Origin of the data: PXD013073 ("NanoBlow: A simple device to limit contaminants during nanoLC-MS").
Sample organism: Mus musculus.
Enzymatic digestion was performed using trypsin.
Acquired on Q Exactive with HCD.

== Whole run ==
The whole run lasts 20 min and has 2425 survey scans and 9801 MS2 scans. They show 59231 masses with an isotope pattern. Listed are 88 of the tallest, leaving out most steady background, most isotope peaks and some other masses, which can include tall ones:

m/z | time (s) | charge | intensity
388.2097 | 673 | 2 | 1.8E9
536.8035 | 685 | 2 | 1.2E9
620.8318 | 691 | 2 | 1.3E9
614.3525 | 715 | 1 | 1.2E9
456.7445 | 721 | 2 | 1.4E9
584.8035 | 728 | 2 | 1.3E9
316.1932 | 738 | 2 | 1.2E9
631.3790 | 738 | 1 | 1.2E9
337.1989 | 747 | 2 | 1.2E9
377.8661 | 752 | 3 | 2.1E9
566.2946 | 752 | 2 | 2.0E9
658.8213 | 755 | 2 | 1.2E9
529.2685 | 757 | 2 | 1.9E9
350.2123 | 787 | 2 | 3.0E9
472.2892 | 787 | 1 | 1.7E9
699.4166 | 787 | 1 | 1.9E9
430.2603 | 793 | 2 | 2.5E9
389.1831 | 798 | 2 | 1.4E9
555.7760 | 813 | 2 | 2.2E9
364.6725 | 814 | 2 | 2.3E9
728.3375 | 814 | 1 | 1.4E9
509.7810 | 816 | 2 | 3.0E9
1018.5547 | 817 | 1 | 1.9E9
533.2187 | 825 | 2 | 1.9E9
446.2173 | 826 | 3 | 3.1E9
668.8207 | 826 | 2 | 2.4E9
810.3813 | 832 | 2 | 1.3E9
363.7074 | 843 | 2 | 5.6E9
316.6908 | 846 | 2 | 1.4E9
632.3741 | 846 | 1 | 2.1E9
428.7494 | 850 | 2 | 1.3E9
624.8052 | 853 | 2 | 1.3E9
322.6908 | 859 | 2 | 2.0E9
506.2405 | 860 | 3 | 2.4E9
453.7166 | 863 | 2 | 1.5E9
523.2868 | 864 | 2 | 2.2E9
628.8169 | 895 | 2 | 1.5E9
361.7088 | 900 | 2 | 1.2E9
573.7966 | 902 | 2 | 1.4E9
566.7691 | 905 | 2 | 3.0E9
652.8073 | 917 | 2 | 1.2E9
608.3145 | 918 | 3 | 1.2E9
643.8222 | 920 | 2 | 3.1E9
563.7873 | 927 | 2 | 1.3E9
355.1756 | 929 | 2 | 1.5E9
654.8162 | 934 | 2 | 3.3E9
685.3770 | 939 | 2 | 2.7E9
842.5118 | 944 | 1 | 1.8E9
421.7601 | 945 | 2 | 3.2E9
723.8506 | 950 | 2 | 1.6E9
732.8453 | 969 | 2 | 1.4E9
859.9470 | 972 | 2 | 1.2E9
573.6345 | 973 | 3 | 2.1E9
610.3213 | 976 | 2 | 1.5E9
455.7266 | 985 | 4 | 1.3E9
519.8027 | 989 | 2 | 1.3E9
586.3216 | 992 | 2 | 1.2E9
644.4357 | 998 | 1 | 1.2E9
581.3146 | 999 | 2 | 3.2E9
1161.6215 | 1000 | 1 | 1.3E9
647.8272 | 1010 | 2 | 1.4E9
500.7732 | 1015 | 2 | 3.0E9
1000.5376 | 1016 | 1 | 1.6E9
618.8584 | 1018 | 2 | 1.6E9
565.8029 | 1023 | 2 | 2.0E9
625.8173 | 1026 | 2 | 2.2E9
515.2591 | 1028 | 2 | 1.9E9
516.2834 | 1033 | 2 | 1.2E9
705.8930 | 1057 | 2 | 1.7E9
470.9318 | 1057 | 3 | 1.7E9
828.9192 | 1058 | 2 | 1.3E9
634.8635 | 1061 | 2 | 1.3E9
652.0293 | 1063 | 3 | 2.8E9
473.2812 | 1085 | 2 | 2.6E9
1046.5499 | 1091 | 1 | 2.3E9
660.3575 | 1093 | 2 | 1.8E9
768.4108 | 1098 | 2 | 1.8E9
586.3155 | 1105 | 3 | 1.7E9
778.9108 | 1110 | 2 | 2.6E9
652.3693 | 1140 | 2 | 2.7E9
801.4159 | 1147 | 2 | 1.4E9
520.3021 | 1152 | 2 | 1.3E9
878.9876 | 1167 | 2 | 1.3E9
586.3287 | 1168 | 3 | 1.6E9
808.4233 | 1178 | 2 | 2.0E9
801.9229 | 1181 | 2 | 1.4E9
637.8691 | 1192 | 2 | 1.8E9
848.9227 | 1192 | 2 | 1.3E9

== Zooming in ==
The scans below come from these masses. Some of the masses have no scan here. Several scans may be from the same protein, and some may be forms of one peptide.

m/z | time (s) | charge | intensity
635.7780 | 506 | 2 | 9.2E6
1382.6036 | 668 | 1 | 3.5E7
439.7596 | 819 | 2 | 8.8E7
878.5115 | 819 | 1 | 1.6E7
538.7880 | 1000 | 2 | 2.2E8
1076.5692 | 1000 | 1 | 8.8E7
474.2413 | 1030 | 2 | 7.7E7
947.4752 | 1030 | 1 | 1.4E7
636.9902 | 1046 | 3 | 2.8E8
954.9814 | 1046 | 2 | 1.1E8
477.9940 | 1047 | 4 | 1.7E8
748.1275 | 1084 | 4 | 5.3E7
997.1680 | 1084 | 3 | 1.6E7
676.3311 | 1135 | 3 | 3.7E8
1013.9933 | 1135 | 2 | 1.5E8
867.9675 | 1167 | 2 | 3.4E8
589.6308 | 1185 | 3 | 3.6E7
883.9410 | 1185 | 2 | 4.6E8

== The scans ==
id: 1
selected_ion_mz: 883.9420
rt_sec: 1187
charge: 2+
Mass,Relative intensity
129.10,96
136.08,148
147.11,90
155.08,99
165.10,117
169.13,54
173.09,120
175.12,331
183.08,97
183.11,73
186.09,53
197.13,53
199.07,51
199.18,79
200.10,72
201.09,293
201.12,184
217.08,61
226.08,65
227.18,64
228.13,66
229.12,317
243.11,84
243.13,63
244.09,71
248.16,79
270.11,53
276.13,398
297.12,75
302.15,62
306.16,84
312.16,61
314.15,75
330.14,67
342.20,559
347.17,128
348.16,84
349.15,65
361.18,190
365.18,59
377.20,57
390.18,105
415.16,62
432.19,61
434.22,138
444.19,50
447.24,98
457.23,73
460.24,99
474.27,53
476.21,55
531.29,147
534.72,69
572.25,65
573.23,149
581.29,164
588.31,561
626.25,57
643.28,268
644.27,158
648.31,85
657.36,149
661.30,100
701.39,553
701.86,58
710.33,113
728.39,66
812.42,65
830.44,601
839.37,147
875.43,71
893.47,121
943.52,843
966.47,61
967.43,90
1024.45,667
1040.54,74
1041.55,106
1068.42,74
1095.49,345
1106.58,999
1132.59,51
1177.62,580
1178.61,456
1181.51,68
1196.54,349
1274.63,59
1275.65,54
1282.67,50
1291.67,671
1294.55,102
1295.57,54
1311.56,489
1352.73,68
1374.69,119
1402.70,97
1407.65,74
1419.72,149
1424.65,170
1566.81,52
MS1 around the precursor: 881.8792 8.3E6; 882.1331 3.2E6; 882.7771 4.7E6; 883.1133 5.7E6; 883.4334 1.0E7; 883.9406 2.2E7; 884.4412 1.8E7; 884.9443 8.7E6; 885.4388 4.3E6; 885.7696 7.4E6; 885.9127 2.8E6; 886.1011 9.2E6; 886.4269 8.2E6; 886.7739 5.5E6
Explained peaks:
- y1 +R, 175.12
- y3 +GE, 361.18
- y4 +L, 474.27
- y5 +G, 531.29
- y6 +G, 588.31
- y7 +L, 701.39
- y8 +E, 830.44
- y9 +L, 943.52
- y10 +Y, 1106.58
- y11 +A, 1177.62
- y12 +N, 1291.67
- y13 +Q, 1419.72
- y14 +F, 1566.81
- b2 +EA, 201.09
- b3 +F, 348.16
- b4 +Q, 476.21
- b6 +NA, 661.30
- y8-H2O, 812.42
- y12-NH3, 1274.63
- y13-NH3, 1402.70
- y13-NH3^2, 701.86
- b2-H2O, 183.08
- b3-H2O, 330.14
- b5-H2O, 572.25
- b5-NH3, 573.23
- b6-H2O, 643.28
- b6-NH3, 644.27
- a2, 173.09
- p-NH3^2, 875.43
- int NA, 186.09
- int LGG, 228.13
- int QN, 243.11
- int LE, 243.13
- int FQ, 276.13
- int QNA, 314.15
- int AFQ, 347.17
- int NAY, 349.15
- int FQN, 390.18
- imm Y, 136.08
What it could be:
* EAFQNAYLELGGLGER (0.99)
Protein: Sodium/potassium-transporting ATPase subunit alpha-3 (Atp1a3, Q6PIC6)

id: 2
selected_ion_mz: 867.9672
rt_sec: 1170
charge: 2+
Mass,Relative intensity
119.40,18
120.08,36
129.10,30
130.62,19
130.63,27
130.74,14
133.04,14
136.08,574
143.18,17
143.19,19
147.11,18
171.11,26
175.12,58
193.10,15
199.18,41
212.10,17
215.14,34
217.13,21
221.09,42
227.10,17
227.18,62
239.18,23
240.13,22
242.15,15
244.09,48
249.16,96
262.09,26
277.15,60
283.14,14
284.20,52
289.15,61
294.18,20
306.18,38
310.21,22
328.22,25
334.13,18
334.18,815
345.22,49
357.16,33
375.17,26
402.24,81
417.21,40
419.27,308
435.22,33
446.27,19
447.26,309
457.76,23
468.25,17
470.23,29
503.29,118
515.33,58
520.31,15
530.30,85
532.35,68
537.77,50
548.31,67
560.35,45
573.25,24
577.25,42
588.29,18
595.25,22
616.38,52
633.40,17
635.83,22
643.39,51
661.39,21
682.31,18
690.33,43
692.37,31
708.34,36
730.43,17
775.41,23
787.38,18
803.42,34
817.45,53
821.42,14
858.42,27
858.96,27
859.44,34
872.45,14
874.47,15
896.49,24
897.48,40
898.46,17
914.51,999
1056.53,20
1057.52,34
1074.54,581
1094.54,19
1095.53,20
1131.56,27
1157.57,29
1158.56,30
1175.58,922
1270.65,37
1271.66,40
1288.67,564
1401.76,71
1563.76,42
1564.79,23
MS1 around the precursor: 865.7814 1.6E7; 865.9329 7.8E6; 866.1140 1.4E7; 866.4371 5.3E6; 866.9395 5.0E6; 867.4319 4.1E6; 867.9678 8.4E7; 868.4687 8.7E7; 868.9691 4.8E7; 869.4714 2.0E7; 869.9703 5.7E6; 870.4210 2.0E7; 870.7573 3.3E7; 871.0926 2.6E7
Explained peaks:
- y1 +R, 175.12
- y3 +GL, 345.22
- y4 +T, 446.27
- y5 +G, 503.29
- y6 +L, 616.38
- y7 +N, 730.43
- y8 +S, 817.45
- y9 +P, 914.51
- y9^2, 457.76
- y10 +C[Carbamidomethyl], 1074.54
- y10^2, 537.77
- y11 +T, 1175.58
- y11^2, 588.29
- y12 +L, 1288.67
- y13 +I, 1401.76
- b2 +LG, 171.11
- b3 +Y, 334.18
- b4 +I, 447.26
- b5 +L, 560.35
- b6 +T, 661.39
- b7 +C[Carbamidomethyl], 821.42
- y9-H2O, 896.49
- y9-NH3, 897.48
- y10-H2O, 1056.53
- y10-NH3, 1057.52
- y11-H2O, 1157.57
- y11-NH3, 1158.56
- y12-H2O, 1270.65
- y12-H2O^2, 635.83
- y13-H2O^2, 692.37
- b6-H2O, 643.39
- b7-H2O, 803.42
- a3, 306.18
- a4, 419.27
- a5, 532.35
- a6, 633.40
- p-H2O^2, 858.96
- p-NH3^2, 859.44
- int GY-CO, 193.10
- int IL-CO, 199.18
- int LT, 215.14
- int GY, 221.09
- int IL, 227.18
- int YI-CO, 249.16
- int TC[Carbamidomethyl], 262.09
- int YI, 277.15
- int ILT-H2O, 310.21
- int ILT, 328.22
- int LTC[Carbamidomethyl], 375.17
- imm C(cam), 133.04
- imm Y, 136.08
What it could be:
* LGYILTC[Carbamidomethyl]PSNLGTGLR (0.99)
Protein: Creatine kinase B-type (Ckb, Q04447) (or a close relative)

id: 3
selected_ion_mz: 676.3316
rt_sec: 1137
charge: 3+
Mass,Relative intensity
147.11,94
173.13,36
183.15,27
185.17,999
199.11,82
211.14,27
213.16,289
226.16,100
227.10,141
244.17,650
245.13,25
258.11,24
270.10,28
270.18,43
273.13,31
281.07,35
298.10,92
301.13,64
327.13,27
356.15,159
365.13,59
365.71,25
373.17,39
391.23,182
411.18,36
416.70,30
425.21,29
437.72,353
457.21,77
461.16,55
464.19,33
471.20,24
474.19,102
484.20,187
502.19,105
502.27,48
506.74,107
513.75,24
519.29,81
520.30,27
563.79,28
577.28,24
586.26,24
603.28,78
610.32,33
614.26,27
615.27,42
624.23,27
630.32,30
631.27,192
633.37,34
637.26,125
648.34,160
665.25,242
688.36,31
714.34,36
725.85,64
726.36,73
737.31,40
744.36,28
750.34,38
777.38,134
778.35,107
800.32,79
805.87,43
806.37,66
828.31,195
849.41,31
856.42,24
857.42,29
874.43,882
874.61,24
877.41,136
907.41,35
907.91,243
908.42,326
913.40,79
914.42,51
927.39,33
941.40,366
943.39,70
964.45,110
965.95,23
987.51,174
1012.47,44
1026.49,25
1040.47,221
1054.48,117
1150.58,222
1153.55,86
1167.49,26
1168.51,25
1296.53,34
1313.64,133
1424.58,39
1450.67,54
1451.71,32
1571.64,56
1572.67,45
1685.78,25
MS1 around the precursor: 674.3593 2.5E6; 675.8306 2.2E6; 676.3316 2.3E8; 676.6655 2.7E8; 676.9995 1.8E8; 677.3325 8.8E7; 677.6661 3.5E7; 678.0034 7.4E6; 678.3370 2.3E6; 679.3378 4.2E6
Explained peaks:
- y1 +K, 147.11
- y2 +P, 244.17
- y3 +F, 391.23
- y4 +Q, 519.29
- y5 +E, 648.34
- y6 +E, 777.38
- y7 +P, 874.43
- y7^2, 437.72
- y8 +L, 987.51
- y9 +Y, 1150.58
- y10 +Y, 1313.64
- y11^2 +H, 725.85
- y12^2 +C[Carbamidomethyl], 805.87
- y14^2 +GF, 907.91
- y15^2 +L, 964.45
- b2 +VL, 213.16
- b3 +G, 270.18
- b5 +FC[Carbamidomethyl], 577.28
- b6 +H, 714.34
- b7 +Y, 877.41
- b8 +Y, 1040.47
- b9 +L, 1153.55
- y2-H2O, 226.16
- y4-NH3, 502.27
- y5-H2O, 630.32
- y7-H2O, 856.42
- a2, 185.17
- a7, 849.41
- a8, 1012.47
- int LP-CO, 183.15
- int PE-CO, 199.11
- int LP, 211.14
- int PE, 227.10
- int FP, 245.13
- int EQ, 258.11
- int C[Carbamidomethyl]H-CO, 270.10
- int HY-CO, 273.13
- int C[Carbamidomethyl]H, 298.10
- int HY, 301.13
- int YY, 327.13
- int PEE, 356.15
- int GFC[Carbamidomethyl], 365.13
- int C[Carbamidomethyl]HY, 461.16
- int HYY, 464.19
- int PEEQ, 484.20
- int GFC[Carbamidomethyl]H, 502.19
- int C[Carbamidomethyl]HYY, 624.23
- int PEEQF, 631.27
- y11^2 13C, 726.36
- y12^2 13C, 806.37
- y14^2 13C, 908.42
What it could be:
* VLGFC[Carbamidomethyl]HYYLPEEQFPK (0.99)
Protein: Sodium/potassium-transporting ATPase subunit alpha-3 (Atp1a3, Q6PIC6)

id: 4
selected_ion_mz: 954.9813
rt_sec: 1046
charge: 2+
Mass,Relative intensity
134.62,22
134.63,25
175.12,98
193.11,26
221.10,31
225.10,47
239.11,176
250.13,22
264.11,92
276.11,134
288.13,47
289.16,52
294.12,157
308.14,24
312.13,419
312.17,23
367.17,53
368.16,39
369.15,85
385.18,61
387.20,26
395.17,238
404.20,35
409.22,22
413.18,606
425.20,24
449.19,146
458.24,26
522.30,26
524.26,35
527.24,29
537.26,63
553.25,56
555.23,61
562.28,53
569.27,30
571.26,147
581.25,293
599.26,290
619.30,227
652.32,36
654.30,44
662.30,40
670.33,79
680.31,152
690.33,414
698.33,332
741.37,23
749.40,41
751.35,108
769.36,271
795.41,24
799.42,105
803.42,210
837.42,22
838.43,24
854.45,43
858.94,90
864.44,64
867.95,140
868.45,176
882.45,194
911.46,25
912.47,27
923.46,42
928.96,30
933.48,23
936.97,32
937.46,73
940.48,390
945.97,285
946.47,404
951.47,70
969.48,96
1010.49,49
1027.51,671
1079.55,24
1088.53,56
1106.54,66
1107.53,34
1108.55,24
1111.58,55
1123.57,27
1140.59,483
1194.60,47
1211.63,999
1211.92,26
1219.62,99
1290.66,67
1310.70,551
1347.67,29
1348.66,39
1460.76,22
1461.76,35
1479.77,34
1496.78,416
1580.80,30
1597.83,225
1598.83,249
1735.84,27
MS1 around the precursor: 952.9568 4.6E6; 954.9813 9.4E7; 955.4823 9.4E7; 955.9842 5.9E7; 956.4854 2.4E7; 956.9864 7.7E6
Explained peaks:
- y1 +R, 175.12
- y2 +N, 289.16
- y3 +C[Carbamidomethyl], 449.19
- y4 +L, 562.28
- y5 +G, 619.30
- y6 +A, 690.33
- y7 +I, 803.42
- y8 +H, 940.48
- y9 +S, 1027.51
- y10 +L, 1140.59
- y11 +A, 1211.63
- y12 +V, 1310.70
- y13 +W, 1496.78
- y14 +T, 1597.83
- y14^2, 799.42
- y15^2 +H, 867.95
- y16^2 +S, 911.46
- b3 +SSH, 312.13
- b4 +T, 413.18
- b5 +W, 599.26
- b6 +V, 698.33
- b7 +A, 769.36
- b8 +L, 882.45
- b9 +S, 969.48
- b10 +H, 1106.54
- b11 +I, 1219.62
- b12 +A, 1290.66
- b13 +G, 1347.67
- b14 +L, 1460.76
- y8-NH3, 923.46
- y9-NH3, 1010.49
- y10-NH3, 1123.57
- y11-NH3, 1194.60
- y14-NH3, 1580.80
- y15-H2O^2, 858.94
- b3-H2O, 294.12
- b4-H2O, 395.17
- b5-H2O, 581.25
- b6-H2O, 680.31
- b7-H2O, 751.35
- b8-H2O, 864.44
- b9-H2O, 951.47
- b10-H2O, 1088.53
- a4, 385.18
- a5, 571.26
- a6, 670.33
- a7, 741.37
- a8, 854.45
- p-H2O^2, 945.97
- p-NH3^2, 946.47
- int HT-H2O, 221.10
- int SH, 225.10
- int HT, 239.11
- int TW, 288.13
- int TWV, 387.20
- int ALSH, 409.22
- int HTW, 425.20
- int TWVA, 458.24
- int HTWV, 524.26
- y15^2 13C, 868.45
- b13 13C, 1348.66
- b14 13C, 1461.76
- y14 13C, 1598.83
What it could be:
* SSHTWVALSHIAGLC[Carbamidomethyl]NR (0.99)
Protein: Sodium/potassium-transporting ATPase subunit alpha-3 (Atp1a3, Q6PIC6)

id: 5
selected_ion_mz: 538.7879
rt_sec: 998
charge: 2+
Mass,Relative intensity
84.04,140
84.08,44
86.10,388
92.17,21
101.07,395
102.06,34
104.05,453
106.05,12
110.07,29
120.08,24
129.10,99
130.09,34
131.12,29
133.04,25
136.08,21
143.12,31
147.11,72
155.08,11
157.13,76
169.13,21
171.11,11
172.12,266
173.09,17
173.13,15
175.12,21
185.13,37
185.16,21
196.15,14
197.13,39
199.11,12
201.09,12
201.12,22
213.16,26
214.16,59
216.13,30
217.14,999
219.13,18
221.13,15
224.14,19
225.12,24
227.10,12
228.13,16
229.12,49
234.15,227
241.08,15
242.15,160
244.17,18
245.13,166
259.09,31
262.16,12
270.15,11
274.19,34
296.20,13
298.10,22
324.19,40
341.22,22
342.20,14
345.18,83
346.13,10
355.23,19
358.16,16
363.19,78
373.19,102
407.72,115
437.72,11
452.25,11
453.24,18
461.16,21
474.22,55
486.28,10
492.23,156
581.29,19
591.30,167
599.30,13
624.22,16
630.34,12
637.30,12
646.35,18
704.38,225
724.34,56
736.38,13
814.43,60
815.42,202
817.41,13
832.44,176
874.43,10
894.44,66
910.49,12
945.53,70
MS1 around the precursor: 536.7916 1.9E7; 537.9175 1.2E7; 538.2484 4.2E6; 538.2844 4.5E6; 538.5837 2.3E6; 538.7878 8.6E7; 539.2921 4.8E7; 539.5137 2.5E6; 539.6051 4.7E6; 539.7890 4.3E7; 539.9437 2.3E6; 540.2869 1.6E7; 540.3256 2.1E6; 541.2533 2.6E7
Explained peaks:
- y1 +K, 147.11
- y2 +S, 234.15
- y3 +E, 363.19
- y4 +E, 492.23
- y5 +V, 591.30
- y6 +L, 704.38
- y7 +Q, 832.44
- y8 +L, 945.53
- b2 +ML, 245.13
- b3 +Q, 373.19
- b4 +L, 486.28
- y1-H2O, 129.10
- y1-NH3, 130.09
- y2-H2O, 216.13
- y3-H2O, 345.18
- y4-H2O, 474.22
- y7-H2O, 814.43
- y7-NH3, 815.42
- y7-H2O^2, 407.72
- a2, 217.14
- int LV-CO, 185.16
- int VE-CO, 201.12
- int LV, 213.16
- int LQ-CO, 214.16
- int VE, 229.12
- int EE-H2O, 241.08
- int LQ, 242.15
- int EE, 259.09
- int LVE-H2O, 324.19
- int QLV, 341.22
- int LVE, 342.20
- int EES, 346.13
- int LQL, 355.23
- int VEE, 358.16
- imm E-H2O, 84.04
- imm K-NH3, 84.08
- imm L/I, 86.10
- imm Q, 101.07
- imm E, 102.06
- imm M, 104.05
What it could be:
* MLQLVEESK (0.99)
Protein: Synaptosomal-associated protein 25 (Snap25, P60879)

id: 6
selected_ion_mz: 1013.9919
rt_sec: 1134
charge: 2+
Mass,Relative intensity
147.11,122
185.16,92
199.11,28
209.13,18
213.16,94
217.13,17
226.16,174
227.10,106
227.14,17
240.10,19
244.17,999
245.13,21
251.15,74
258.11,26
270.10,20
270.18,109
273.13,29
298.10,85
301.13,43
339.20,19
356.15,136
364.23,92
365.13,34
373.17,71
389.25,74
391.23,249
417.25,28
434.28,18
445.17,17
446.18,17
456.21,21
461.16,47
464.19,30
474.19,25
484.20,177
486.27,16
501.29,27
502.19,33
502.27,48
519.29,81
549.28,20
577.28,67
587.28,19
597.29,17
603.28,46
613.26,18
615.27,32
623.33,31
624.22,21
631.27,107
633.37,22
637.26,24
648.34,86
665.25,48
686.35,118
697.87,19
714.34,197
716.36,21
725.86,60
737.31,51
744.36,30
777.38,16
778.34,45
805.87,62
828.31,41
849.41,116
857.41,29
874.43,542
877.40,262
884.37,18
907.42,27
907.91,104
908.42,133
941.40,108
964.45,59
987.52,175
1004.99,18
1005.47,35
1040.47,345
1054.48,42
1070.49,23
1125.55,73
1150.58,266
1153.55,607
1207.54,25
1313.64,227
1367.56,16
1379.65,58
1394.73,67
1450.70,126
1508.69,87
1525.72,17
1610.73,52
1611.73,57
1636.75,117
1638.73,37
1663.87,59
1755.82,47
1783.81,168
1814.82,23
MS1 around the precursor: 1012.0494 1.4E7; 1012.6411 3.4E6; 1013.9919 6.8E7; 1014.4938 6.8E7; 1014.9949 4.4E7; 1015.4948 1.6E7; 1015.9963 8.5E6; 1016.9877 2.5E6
Same neutral mass as scan 3, in a different charge state and at about the same time. The peaks in common include scan 3's y7, y8, y9, y10, y11^2, y12^2, y14^2 and y15^2.
Explained peaks:
- y1 +K, 147.11
- y2 +P, 244.17
- y3 +F, 391.23
- y4 +Q, 519.29
- y5 +E, 648.34
- y6 +E, 777.38
- y7 +P, 874.43
- y8 +L, 987.52
- y9 +Y, 1150.58
- y10 +Y, 1313.64
- y11 +H, 1450.70
- y11^2, 725.86
- y12 +C[Carbamidomethyl], 1610.73
- y12^2, 805.87
- y14 +GF, 1814.82
- y14^2, 907.91
- y15^2 +L, 964.45
- b2 +VL, 213.16
- b3 +G, 270.18
- b4 +F, 417.25
- b5 +C[Carbamidomethyl], 577.28
- b6 +H, 714.34
- b7 +Y, 877.40
- b8 +Y, 1040.47
- b9 +L, 1153.55
- b11 +PE, 1379.65
- b12 +E, 1508.69
- b13 +Q, 1636.75
- b14 +F, 1783.81
- y2-H2O, 226.16
- y2-NH3, 227.14
- y4-H2O, 501.29
- y4-NH3, 502.27
- y7-NH3, 857.41
- a2, 185.16
- a4, 389.25
- a5, 549.28
- a6, 686.35
- a7, 849.41
- a9, 1125.55
- a14, 1755.82
- p-H2O^2, 1004.99
- p-NH3^2, 1005.47
- int PE-CO, 199.11
- int FP-CO, 217.13
- int PE, 227.10
- int FP, 245.13
- int C[Carbamidomethyl]H-CO, 270.10
- int HY-CO, 273.13
- int C[Carbamidomethyl]H, 298.10
- int HY, 301.13
- int PEE, 356.15
- int GFC[Carbamidomethyl], 365.13
- int FC[Carbamidomethyl]H, 445.17
- int C[Carbamidomethyl]HY, 461.16
- int HYY, 464.19
- int PEEQ, 484.20
- int GFC[Carbamidomethyl]H, 502.19
- int C[Carbamidomethyl]HYY, 624.22
- int PEEQF, 631.27
- y14^2 13C, 908.42
- y12 13C, 1611.73
What it could be:
* VLGFC[Carbamidomethyl]HYYLPEEQFPK (0.99)
Protein: Sodium/potassium-transporting ATPase subunit alpha-3 (Atp1a3, Q6PIC6)

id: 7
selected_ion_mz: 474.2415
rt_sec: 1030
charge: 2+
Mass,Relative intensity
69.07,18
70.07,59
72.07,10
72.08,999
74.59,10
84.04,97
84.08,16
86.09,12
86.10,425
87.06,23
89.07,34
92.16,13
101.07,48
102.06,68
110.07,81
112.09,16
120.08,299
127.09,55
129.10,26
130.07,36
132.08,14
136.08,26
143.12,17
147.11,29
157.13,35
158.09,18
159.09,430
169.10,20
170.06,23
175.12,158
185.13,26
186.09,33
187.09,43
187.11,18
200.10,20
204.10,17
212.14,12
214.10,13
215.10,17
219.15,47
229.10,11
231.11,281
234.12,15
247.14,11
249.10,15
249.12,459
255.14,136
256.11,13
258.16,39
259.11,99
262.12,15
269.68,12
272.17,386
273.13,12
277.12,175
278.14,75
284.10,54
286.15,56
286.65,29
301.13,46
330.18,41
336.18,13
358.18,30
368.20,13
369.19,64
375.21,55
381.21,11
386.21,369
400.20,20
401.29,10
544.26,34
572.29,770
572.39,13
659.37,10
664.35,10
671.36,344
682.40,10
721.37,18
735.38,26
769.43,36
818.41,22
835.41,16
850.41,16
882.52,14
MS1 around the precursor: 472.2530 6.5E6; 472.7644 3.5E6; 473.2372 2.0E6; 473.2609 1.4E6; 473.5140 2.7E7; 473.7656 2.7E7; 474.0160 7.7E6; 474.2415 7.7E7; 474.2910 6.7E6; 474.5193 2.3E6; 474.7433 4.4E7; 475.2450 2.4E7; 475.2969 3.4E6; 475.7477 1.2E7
Explained peaks:
- y1 +R, 175.12
- y2 +P, 272.17
- y3 +N, 386.21
- y4 +W, 572.29
- y4^2, 286.65
- y5 +V, 671.36
- y5^2, 336.18
- b2 +EF, 277.12
- y1-NH3, 158.09
- y2-NH3, 255.14
- y3-H2O, 368.20
- y3-NH3, 369.19
- y4-NH3^2, 278.14
- b2-H2O, 259.11
- b3-H2O, 358.18
- b4-H2O, 544.26
- a1, 102.06
- a2, 249.12
- int FV-CO, 219.15
- int FV, 247.14
- int VW-CO, 258.16
- int WN-CO, 273.13
- int VW, 286.15
- int WN, 301.13
- int VWN, 400.20
- imm P, 70.07
- imm V, 72.08
- imm E-H2O, 84.04
- imm N, 87.06
- imm R-NH3, 112.09
- imm F, 120.08
- imm W, 159.09
What it could be:
* EFVWNPR (0.99)
Protein: Sodium/potassium-transporting ATPase subunit beta-2 (Atp1b2, P14231)

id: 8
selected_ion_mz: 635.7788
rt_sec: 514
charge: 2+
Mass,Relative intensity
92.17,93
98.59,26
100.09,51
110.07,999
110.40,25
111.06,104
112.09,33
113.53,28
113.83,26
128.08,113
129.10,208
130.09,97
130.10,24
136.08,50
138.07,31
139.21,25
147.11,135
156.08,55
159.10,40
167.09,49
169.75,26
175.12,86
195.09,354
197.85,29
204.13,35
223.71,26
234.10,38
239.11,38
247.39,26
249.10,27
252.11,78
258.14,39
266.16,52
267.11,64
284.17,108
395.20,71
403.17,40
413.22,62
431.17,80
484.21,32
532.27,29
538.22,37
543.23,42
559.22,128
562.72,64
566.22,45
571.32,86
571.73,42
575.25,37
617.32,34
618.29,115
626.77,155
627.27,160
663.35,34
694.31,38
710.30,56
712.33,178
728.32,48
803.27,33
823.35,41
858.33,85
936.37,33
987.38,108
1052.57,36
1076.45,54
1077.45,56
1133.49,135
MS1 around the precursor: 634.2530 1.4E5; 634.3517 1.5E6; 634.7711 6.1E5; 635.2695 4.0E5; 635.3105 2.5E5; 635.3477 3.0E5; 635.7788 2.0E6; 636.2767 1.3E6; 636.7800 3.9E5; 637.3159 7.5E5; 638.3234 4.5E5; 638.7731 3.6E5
Explained peaks: -
What it could be: not identified

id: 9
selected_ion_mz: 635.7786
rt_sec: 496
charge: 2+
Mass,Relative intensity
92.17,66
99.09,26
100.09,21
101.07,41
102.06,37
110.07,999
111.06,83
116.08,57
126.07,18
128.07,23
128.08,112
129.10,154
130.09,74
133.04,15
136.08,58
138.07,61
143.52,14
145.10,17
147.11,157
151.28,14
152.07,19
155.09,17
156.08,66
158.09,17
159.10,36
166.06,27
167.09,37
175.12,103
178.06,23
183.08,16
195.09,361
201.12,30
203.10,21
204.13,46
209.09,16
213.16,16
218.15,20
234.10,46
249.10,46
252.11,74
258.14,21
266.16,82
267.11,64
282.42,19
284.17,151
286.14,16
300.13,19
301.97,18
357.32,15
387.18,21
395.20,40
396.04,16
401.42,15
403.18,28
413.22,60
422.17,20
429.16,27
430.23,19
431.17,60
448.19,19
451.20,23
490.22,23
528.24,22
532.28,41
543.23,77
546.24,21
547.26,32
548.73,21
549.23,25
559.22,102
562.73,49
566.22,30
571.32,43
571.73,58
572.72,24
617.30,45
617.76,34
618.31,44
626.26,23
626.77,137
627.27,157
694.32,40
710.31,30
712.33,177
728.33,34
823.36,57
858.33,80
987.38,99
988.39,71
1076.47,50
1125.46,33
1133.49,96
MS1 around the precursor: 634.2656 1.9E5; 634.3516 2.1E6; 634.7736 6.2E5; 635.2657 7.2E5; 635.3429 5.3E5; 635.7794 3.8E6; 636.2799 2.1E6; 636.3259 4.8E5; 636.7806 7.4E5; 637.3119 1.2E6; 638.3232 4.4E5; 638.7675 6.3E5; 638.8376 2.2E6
Explained peaks: -
What it could be: none found

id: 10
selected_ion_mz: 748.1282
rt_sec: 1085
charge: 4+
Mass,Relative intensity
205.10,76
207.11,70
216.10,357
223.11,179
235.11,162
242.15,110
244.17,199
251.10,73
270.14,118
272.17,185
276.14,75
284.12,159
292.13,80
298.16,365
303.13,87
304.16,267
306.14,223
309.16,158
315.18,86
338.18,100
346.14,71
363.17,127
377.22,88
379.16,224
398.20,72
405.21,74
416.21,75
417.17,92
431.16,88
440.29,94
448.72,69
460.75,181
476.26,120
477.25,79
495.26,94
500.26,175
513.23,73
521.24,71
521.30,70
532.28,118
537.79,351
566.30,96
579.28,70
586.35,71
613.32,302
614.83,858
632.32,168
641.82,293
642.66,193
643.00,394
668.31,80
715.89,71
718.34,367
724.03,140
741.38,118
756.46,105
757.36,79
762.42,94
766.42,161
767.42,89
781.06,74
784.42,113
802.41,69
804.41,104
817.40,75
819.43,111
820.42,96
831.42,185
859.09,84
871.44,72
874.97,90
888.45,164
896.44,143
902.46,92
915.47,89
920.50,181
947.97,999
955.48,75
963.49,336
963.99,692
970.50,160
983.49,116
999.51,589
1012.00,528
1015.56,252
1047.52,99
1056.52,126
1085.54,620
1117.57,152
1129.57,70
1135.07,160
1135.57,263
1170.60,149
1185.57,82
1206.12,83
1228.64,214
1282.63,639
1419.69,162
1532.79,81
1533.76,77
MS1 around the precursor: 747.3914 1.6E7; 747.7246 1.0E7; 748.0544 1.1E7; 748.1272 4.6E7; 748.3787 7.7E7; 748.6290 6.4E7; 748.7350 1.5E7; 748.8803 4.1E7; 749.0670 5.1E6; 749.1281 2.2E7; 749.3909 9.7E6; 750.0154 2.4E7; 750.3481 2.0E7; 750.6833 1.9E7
Explained peaks:
- y2 +ER, 304.16
- y4 +VE, 532.28
- y6 +GE, 718.34
- y7 +L, 831.42
- y8 +A, 902.46
- y9 +P, 999.51
- y9^2, 500.26
- y11 +GE, 1185.57
- y12 +P, 1282.63
- y12^2, 641.82
- y13 +H, 1419.69
- y15^2 +AL, 802.41
- y18^2 +PGH, 947.97
- y18^3, 632.32
- y19^2 +A, 983.49
- y20^2 +G, 1012.00
- y21^2 +F, 1085.54
- y21^3, 724.03
- y22^2 +V, 1135.07
- y23^2 +A, 1170.60
- y24^2 +A, 1206.12
- y24^3, 804.41
- b4, 416.21
- b5 +Y, 579.28
- b8 +AAV, 820.42
- b4-H2O, 398.20
- int AAV, 242.15
- int FGA, 276.14
- int PGE, 284.12
- int SSQ, 303.13
- int YAA, 306.14
- int SQY, 379.16
- int YAAV, 405.21
- int PGHAL, 476.26
- int PGHALH, 613.32
- y22^2 13C, 1135.57
What it could be:
* LSSQYAAVFGAPGHALHPGEPALGEVEER (0.99)
Protein: Microtubule-associated protein 1A (Map1a, Q9QYR6)

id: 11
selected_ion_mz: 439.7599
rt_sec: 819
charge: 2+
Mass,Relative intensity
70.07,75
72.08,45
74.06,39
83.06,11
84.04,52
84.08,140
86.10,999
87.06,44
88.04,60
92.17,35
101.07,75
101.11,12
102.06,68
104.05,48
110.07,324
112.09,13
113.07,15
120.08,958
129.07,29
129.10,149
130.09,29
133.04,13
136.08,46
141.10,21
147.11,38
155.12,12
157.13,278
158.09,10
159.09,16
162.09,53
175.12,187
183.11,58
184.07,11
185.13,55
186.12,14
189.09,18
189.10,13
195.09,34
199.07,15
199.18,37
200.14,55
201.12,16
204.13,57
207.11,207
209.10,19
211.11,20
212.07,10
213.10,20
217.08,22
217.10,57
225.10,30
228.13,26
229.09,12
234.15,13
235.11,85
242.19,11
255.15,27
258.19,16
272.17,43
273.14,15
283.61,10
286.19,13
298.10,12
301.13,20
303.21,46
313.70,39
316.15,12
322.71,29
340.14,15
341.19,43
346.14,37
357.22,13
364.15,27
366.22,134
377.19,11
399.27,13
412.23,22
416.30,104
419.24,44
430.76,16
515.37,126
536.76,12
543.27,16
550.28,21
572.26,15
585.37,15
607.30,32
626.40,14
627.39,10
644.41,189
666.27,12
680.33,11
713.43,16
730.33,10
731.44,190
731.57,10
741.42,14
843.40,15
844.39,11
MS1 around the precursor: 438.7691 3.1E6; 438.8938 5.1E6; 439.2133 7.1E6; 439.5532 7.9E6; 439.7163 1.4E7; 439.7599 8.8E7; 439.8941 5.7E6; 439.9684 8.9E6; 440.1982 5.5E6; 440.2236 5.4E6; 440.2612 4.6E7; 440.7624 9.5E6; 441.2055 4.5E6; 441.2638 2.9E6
Explained peaks:
- y1 +R, 175.12
- y2 +K, 303.21
- y3 +L, 416.30
- y4 +V, 515.37
- y4^2, 258.19
- y5 +E, 644.41
- y5^2, 322.71
- y6 +S, 731.44
- y6^2, 366.22
- b2 +FS, 235.11
- b3 +E, 364.15
- y1-NH3, 158.09
- y2-NH3, 286.19
- y3-NH3, 399.27
- y5-H2O, 626.40
- y5-H2O^2, 313.70
- y6-H2O, 713.43
- y6-H2O^2, 357.22
- b2-H2O, 217.10
- b3-H2O, 346.14
- a2, 207.11
- p-H2O^2, 430.76
- int SE-CO, 189.09
- int SE-H2O, 199.07
- int SE, 217.08
- int LK, 242.19
- int SEV, 316.15
- imm V, 72.08
- imm E-H2O, 84.04
- imm K-NH3, 84.08
- imm L/I, 86.10
- imm K, 101.11
- imm E, 102.06
- imm R-NH3, 112.09
- imm F, 120.08
What it could be:
* FSEVLKR (0.99)
Protein: Creatine kinase B-type (Ckb, Q04447)

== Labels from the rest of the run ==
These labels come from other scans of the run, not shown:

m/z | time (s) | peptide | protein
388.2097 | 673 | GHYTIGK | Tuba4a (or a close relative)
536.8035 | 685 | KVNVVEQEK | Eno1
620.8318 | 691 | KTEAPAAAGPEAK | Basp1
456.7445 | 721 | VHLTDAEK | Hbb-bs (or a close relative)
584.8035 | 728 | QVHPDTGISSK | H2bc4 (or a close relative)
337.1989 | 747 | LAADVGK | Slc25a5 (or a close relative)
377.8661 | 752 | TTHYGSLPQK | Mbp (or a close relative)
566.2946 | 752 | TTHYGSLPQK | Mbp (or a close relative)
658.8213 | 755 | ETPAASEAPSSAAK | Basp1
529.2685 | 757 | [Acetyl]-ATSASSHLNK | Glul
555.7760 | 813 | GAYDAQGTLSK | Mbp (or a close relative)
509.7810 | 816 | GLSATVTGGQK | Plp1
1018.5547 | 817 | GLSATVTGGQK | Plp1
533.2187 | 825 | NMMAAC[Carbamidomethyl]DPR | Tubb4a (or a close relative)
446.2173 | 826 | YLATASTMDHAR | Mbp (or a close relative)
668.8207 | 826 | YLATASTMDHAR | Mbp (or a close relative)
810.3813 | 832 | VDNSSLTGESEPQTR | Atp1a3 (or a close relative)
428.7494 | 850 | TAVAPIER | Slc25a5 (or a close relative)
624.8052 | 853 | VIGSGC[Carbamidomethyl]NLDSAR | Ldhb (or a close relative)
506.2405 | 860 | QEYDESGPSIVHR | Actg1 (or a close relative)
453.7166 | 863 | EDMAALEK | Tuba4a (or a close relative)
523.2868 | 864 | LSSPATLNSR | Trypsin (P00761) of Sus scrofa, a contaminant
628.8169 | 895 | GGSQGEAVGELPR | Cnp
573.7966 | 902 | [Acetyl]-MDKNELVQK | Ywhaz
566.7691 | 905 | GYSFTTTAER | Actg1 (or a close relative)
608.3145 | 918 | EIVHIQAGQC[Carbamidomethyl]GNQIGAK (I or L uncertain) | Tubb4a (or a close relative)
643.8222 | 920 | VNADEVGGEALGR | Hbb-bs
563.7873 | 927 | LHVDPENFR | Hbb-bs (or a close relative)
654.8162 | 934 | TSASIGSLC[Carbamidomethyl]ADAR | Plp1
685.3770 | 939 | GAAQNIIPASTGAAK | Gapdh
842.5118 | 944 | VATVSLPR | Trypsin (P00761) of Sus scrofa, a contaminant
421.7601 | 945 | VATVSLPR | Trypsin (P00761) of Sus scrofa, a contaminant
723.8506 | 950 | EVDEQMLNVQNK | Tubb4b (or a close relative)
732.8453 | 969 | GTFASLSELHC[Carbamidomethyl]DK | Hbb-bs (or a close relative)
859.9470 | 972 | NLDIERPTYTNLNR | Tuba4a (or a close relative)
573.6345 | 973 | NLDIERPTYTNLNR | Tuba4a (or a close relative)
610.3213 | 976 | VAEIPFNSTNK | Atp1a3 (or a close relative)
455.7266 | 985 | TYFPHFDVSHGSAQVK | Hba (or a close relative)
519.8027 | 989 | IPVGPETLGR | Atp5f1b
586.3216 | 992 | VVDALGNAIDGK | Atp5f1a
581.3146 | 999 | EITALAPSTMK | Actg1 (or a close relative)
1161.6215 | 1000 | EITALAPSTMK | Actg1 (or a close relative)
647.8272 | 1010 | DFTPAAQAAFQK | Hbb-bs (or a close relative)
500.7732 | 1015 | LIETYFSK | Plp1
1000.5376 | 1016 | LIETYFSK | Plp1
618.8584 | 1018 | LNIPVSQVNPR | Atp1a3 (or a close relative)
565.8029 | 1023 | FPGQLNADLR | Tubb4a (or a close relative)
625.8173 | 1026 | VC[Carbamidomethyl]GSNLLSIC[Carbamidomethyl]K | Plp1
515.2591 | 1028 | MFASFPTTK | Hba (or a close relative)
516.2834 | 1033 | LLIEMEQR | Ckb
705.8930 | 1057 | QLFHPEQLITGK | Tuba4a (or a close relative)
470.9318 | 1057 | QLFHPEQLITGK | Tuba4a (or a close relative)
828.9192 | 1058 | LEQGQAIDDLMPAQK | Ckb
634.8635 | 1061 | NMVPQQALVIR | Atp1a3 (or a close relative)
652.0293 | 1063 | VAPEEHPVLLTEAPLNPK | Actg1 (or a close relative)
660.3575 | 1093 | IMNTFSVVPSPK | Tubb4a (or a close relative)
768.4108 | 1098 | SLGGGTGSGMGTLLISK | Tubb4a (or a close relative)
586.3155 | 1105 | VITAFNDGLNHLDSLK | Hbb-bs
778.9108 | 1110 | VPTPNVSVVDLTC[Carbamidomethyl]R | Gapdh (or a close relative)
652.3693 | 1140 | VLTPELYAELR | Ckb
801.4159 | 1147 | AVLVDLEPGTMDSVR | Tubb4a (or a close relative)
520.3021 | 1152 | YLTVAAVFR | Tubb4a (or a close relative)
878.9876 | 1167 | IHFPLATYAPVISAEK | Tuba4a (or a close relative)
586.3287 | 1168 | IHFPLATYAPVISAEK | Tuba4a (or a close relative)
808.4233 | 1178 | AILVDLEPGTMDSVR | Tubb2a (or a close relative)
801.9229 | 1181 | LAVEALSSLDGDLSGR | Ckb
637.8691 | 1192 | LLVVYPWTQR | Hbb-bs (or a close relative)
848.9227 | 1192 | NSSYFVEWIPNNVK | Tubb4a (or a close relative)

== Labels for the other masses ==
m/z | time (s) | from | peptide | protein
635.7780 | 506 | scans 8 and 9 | unassigned | -
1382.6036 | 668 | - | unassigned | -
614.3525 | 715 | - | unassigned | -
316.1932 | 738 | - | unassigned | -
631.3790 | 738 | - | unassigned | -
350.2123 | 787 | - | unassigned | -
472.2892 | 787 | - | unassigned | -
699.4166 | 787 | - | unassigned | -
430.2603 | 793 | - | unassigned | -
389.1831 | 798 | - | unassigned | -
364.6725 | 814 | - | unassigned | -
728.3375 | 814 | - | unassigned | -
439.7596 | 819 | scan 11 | FSEVLKR | Ckb
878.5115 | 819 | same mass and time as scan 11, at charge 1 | FSEVLKR | Ckb
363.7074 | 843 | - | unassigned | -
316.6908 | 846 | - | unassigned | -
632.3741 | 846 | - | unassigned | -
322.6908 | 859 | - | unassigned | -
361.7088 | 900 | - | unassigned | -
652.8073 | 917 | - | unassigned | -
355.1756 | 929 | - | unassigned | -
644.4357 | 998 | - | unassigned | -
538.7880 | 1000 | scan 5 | MLQLVEESK | Snap25
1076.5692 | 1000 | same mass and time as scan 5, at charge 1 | MLQLVEESK | Snap25
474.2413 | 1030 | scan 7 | EFVWNPR | Atp1b2
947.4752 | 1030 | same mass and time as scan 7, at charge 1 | EFVWNPR | Atp1b2
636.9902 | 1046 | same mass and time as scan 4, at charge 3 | SSHTWVALSHIAGLC[Carbamidomethyl]NR | Atp1a3
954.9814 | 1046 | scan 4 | SSHTWVALSHIAGLC[Carbamidomethyl]NR | Atp1a3
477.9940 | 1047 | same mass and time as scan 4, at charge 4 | SSHTWVALSHIAGLC[Carbamidomethyl]NR | Atp1a3
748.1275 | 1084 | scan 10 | LSSQYAAVFGAPGHALHPGEPALGEVEER | Map1a
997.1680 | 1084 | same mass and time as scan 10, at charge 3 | LSSQYAAVFGAPGHALHPGEPALGEVEER | Map1a
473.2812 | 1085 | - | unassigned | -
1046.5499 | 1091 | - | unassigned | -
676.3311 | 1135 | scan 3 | VLGFC[Carbamidomethyl]HYYLPEEQFPK | Atp1a3
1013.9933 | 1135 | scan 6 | VLGFC[Carbamidomethyl]HYYLPEEQFPK | Atp1a3
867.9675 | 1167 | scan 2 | LGYILTC[Carbamidomethyl]PSNLGTGLR | Ckb (or a close relative)
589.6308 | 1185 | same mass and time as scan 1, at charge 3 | EAFQNAYLELGGLGER | Atp1a3
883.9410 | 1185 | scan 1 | EAFQNAYLELGGLGER | Atp1a3

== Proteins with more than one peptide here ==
- Scans 1, 3, 4 and 6: 3 peptides of Sodium/potassium-transporting ATPase subunit alpha-3 (Atp1a3, Q6PIC6). These scans cover residues 404-420 and 526-557 of its 1013 residues.
- Scans 2 and 11: 2 peptides of Creatine kinase B-type (Ckb, Q04447). These scans cover residues 277-292 and 308-314 of its 381 residues. 1 of the peptides could also come from a close relative.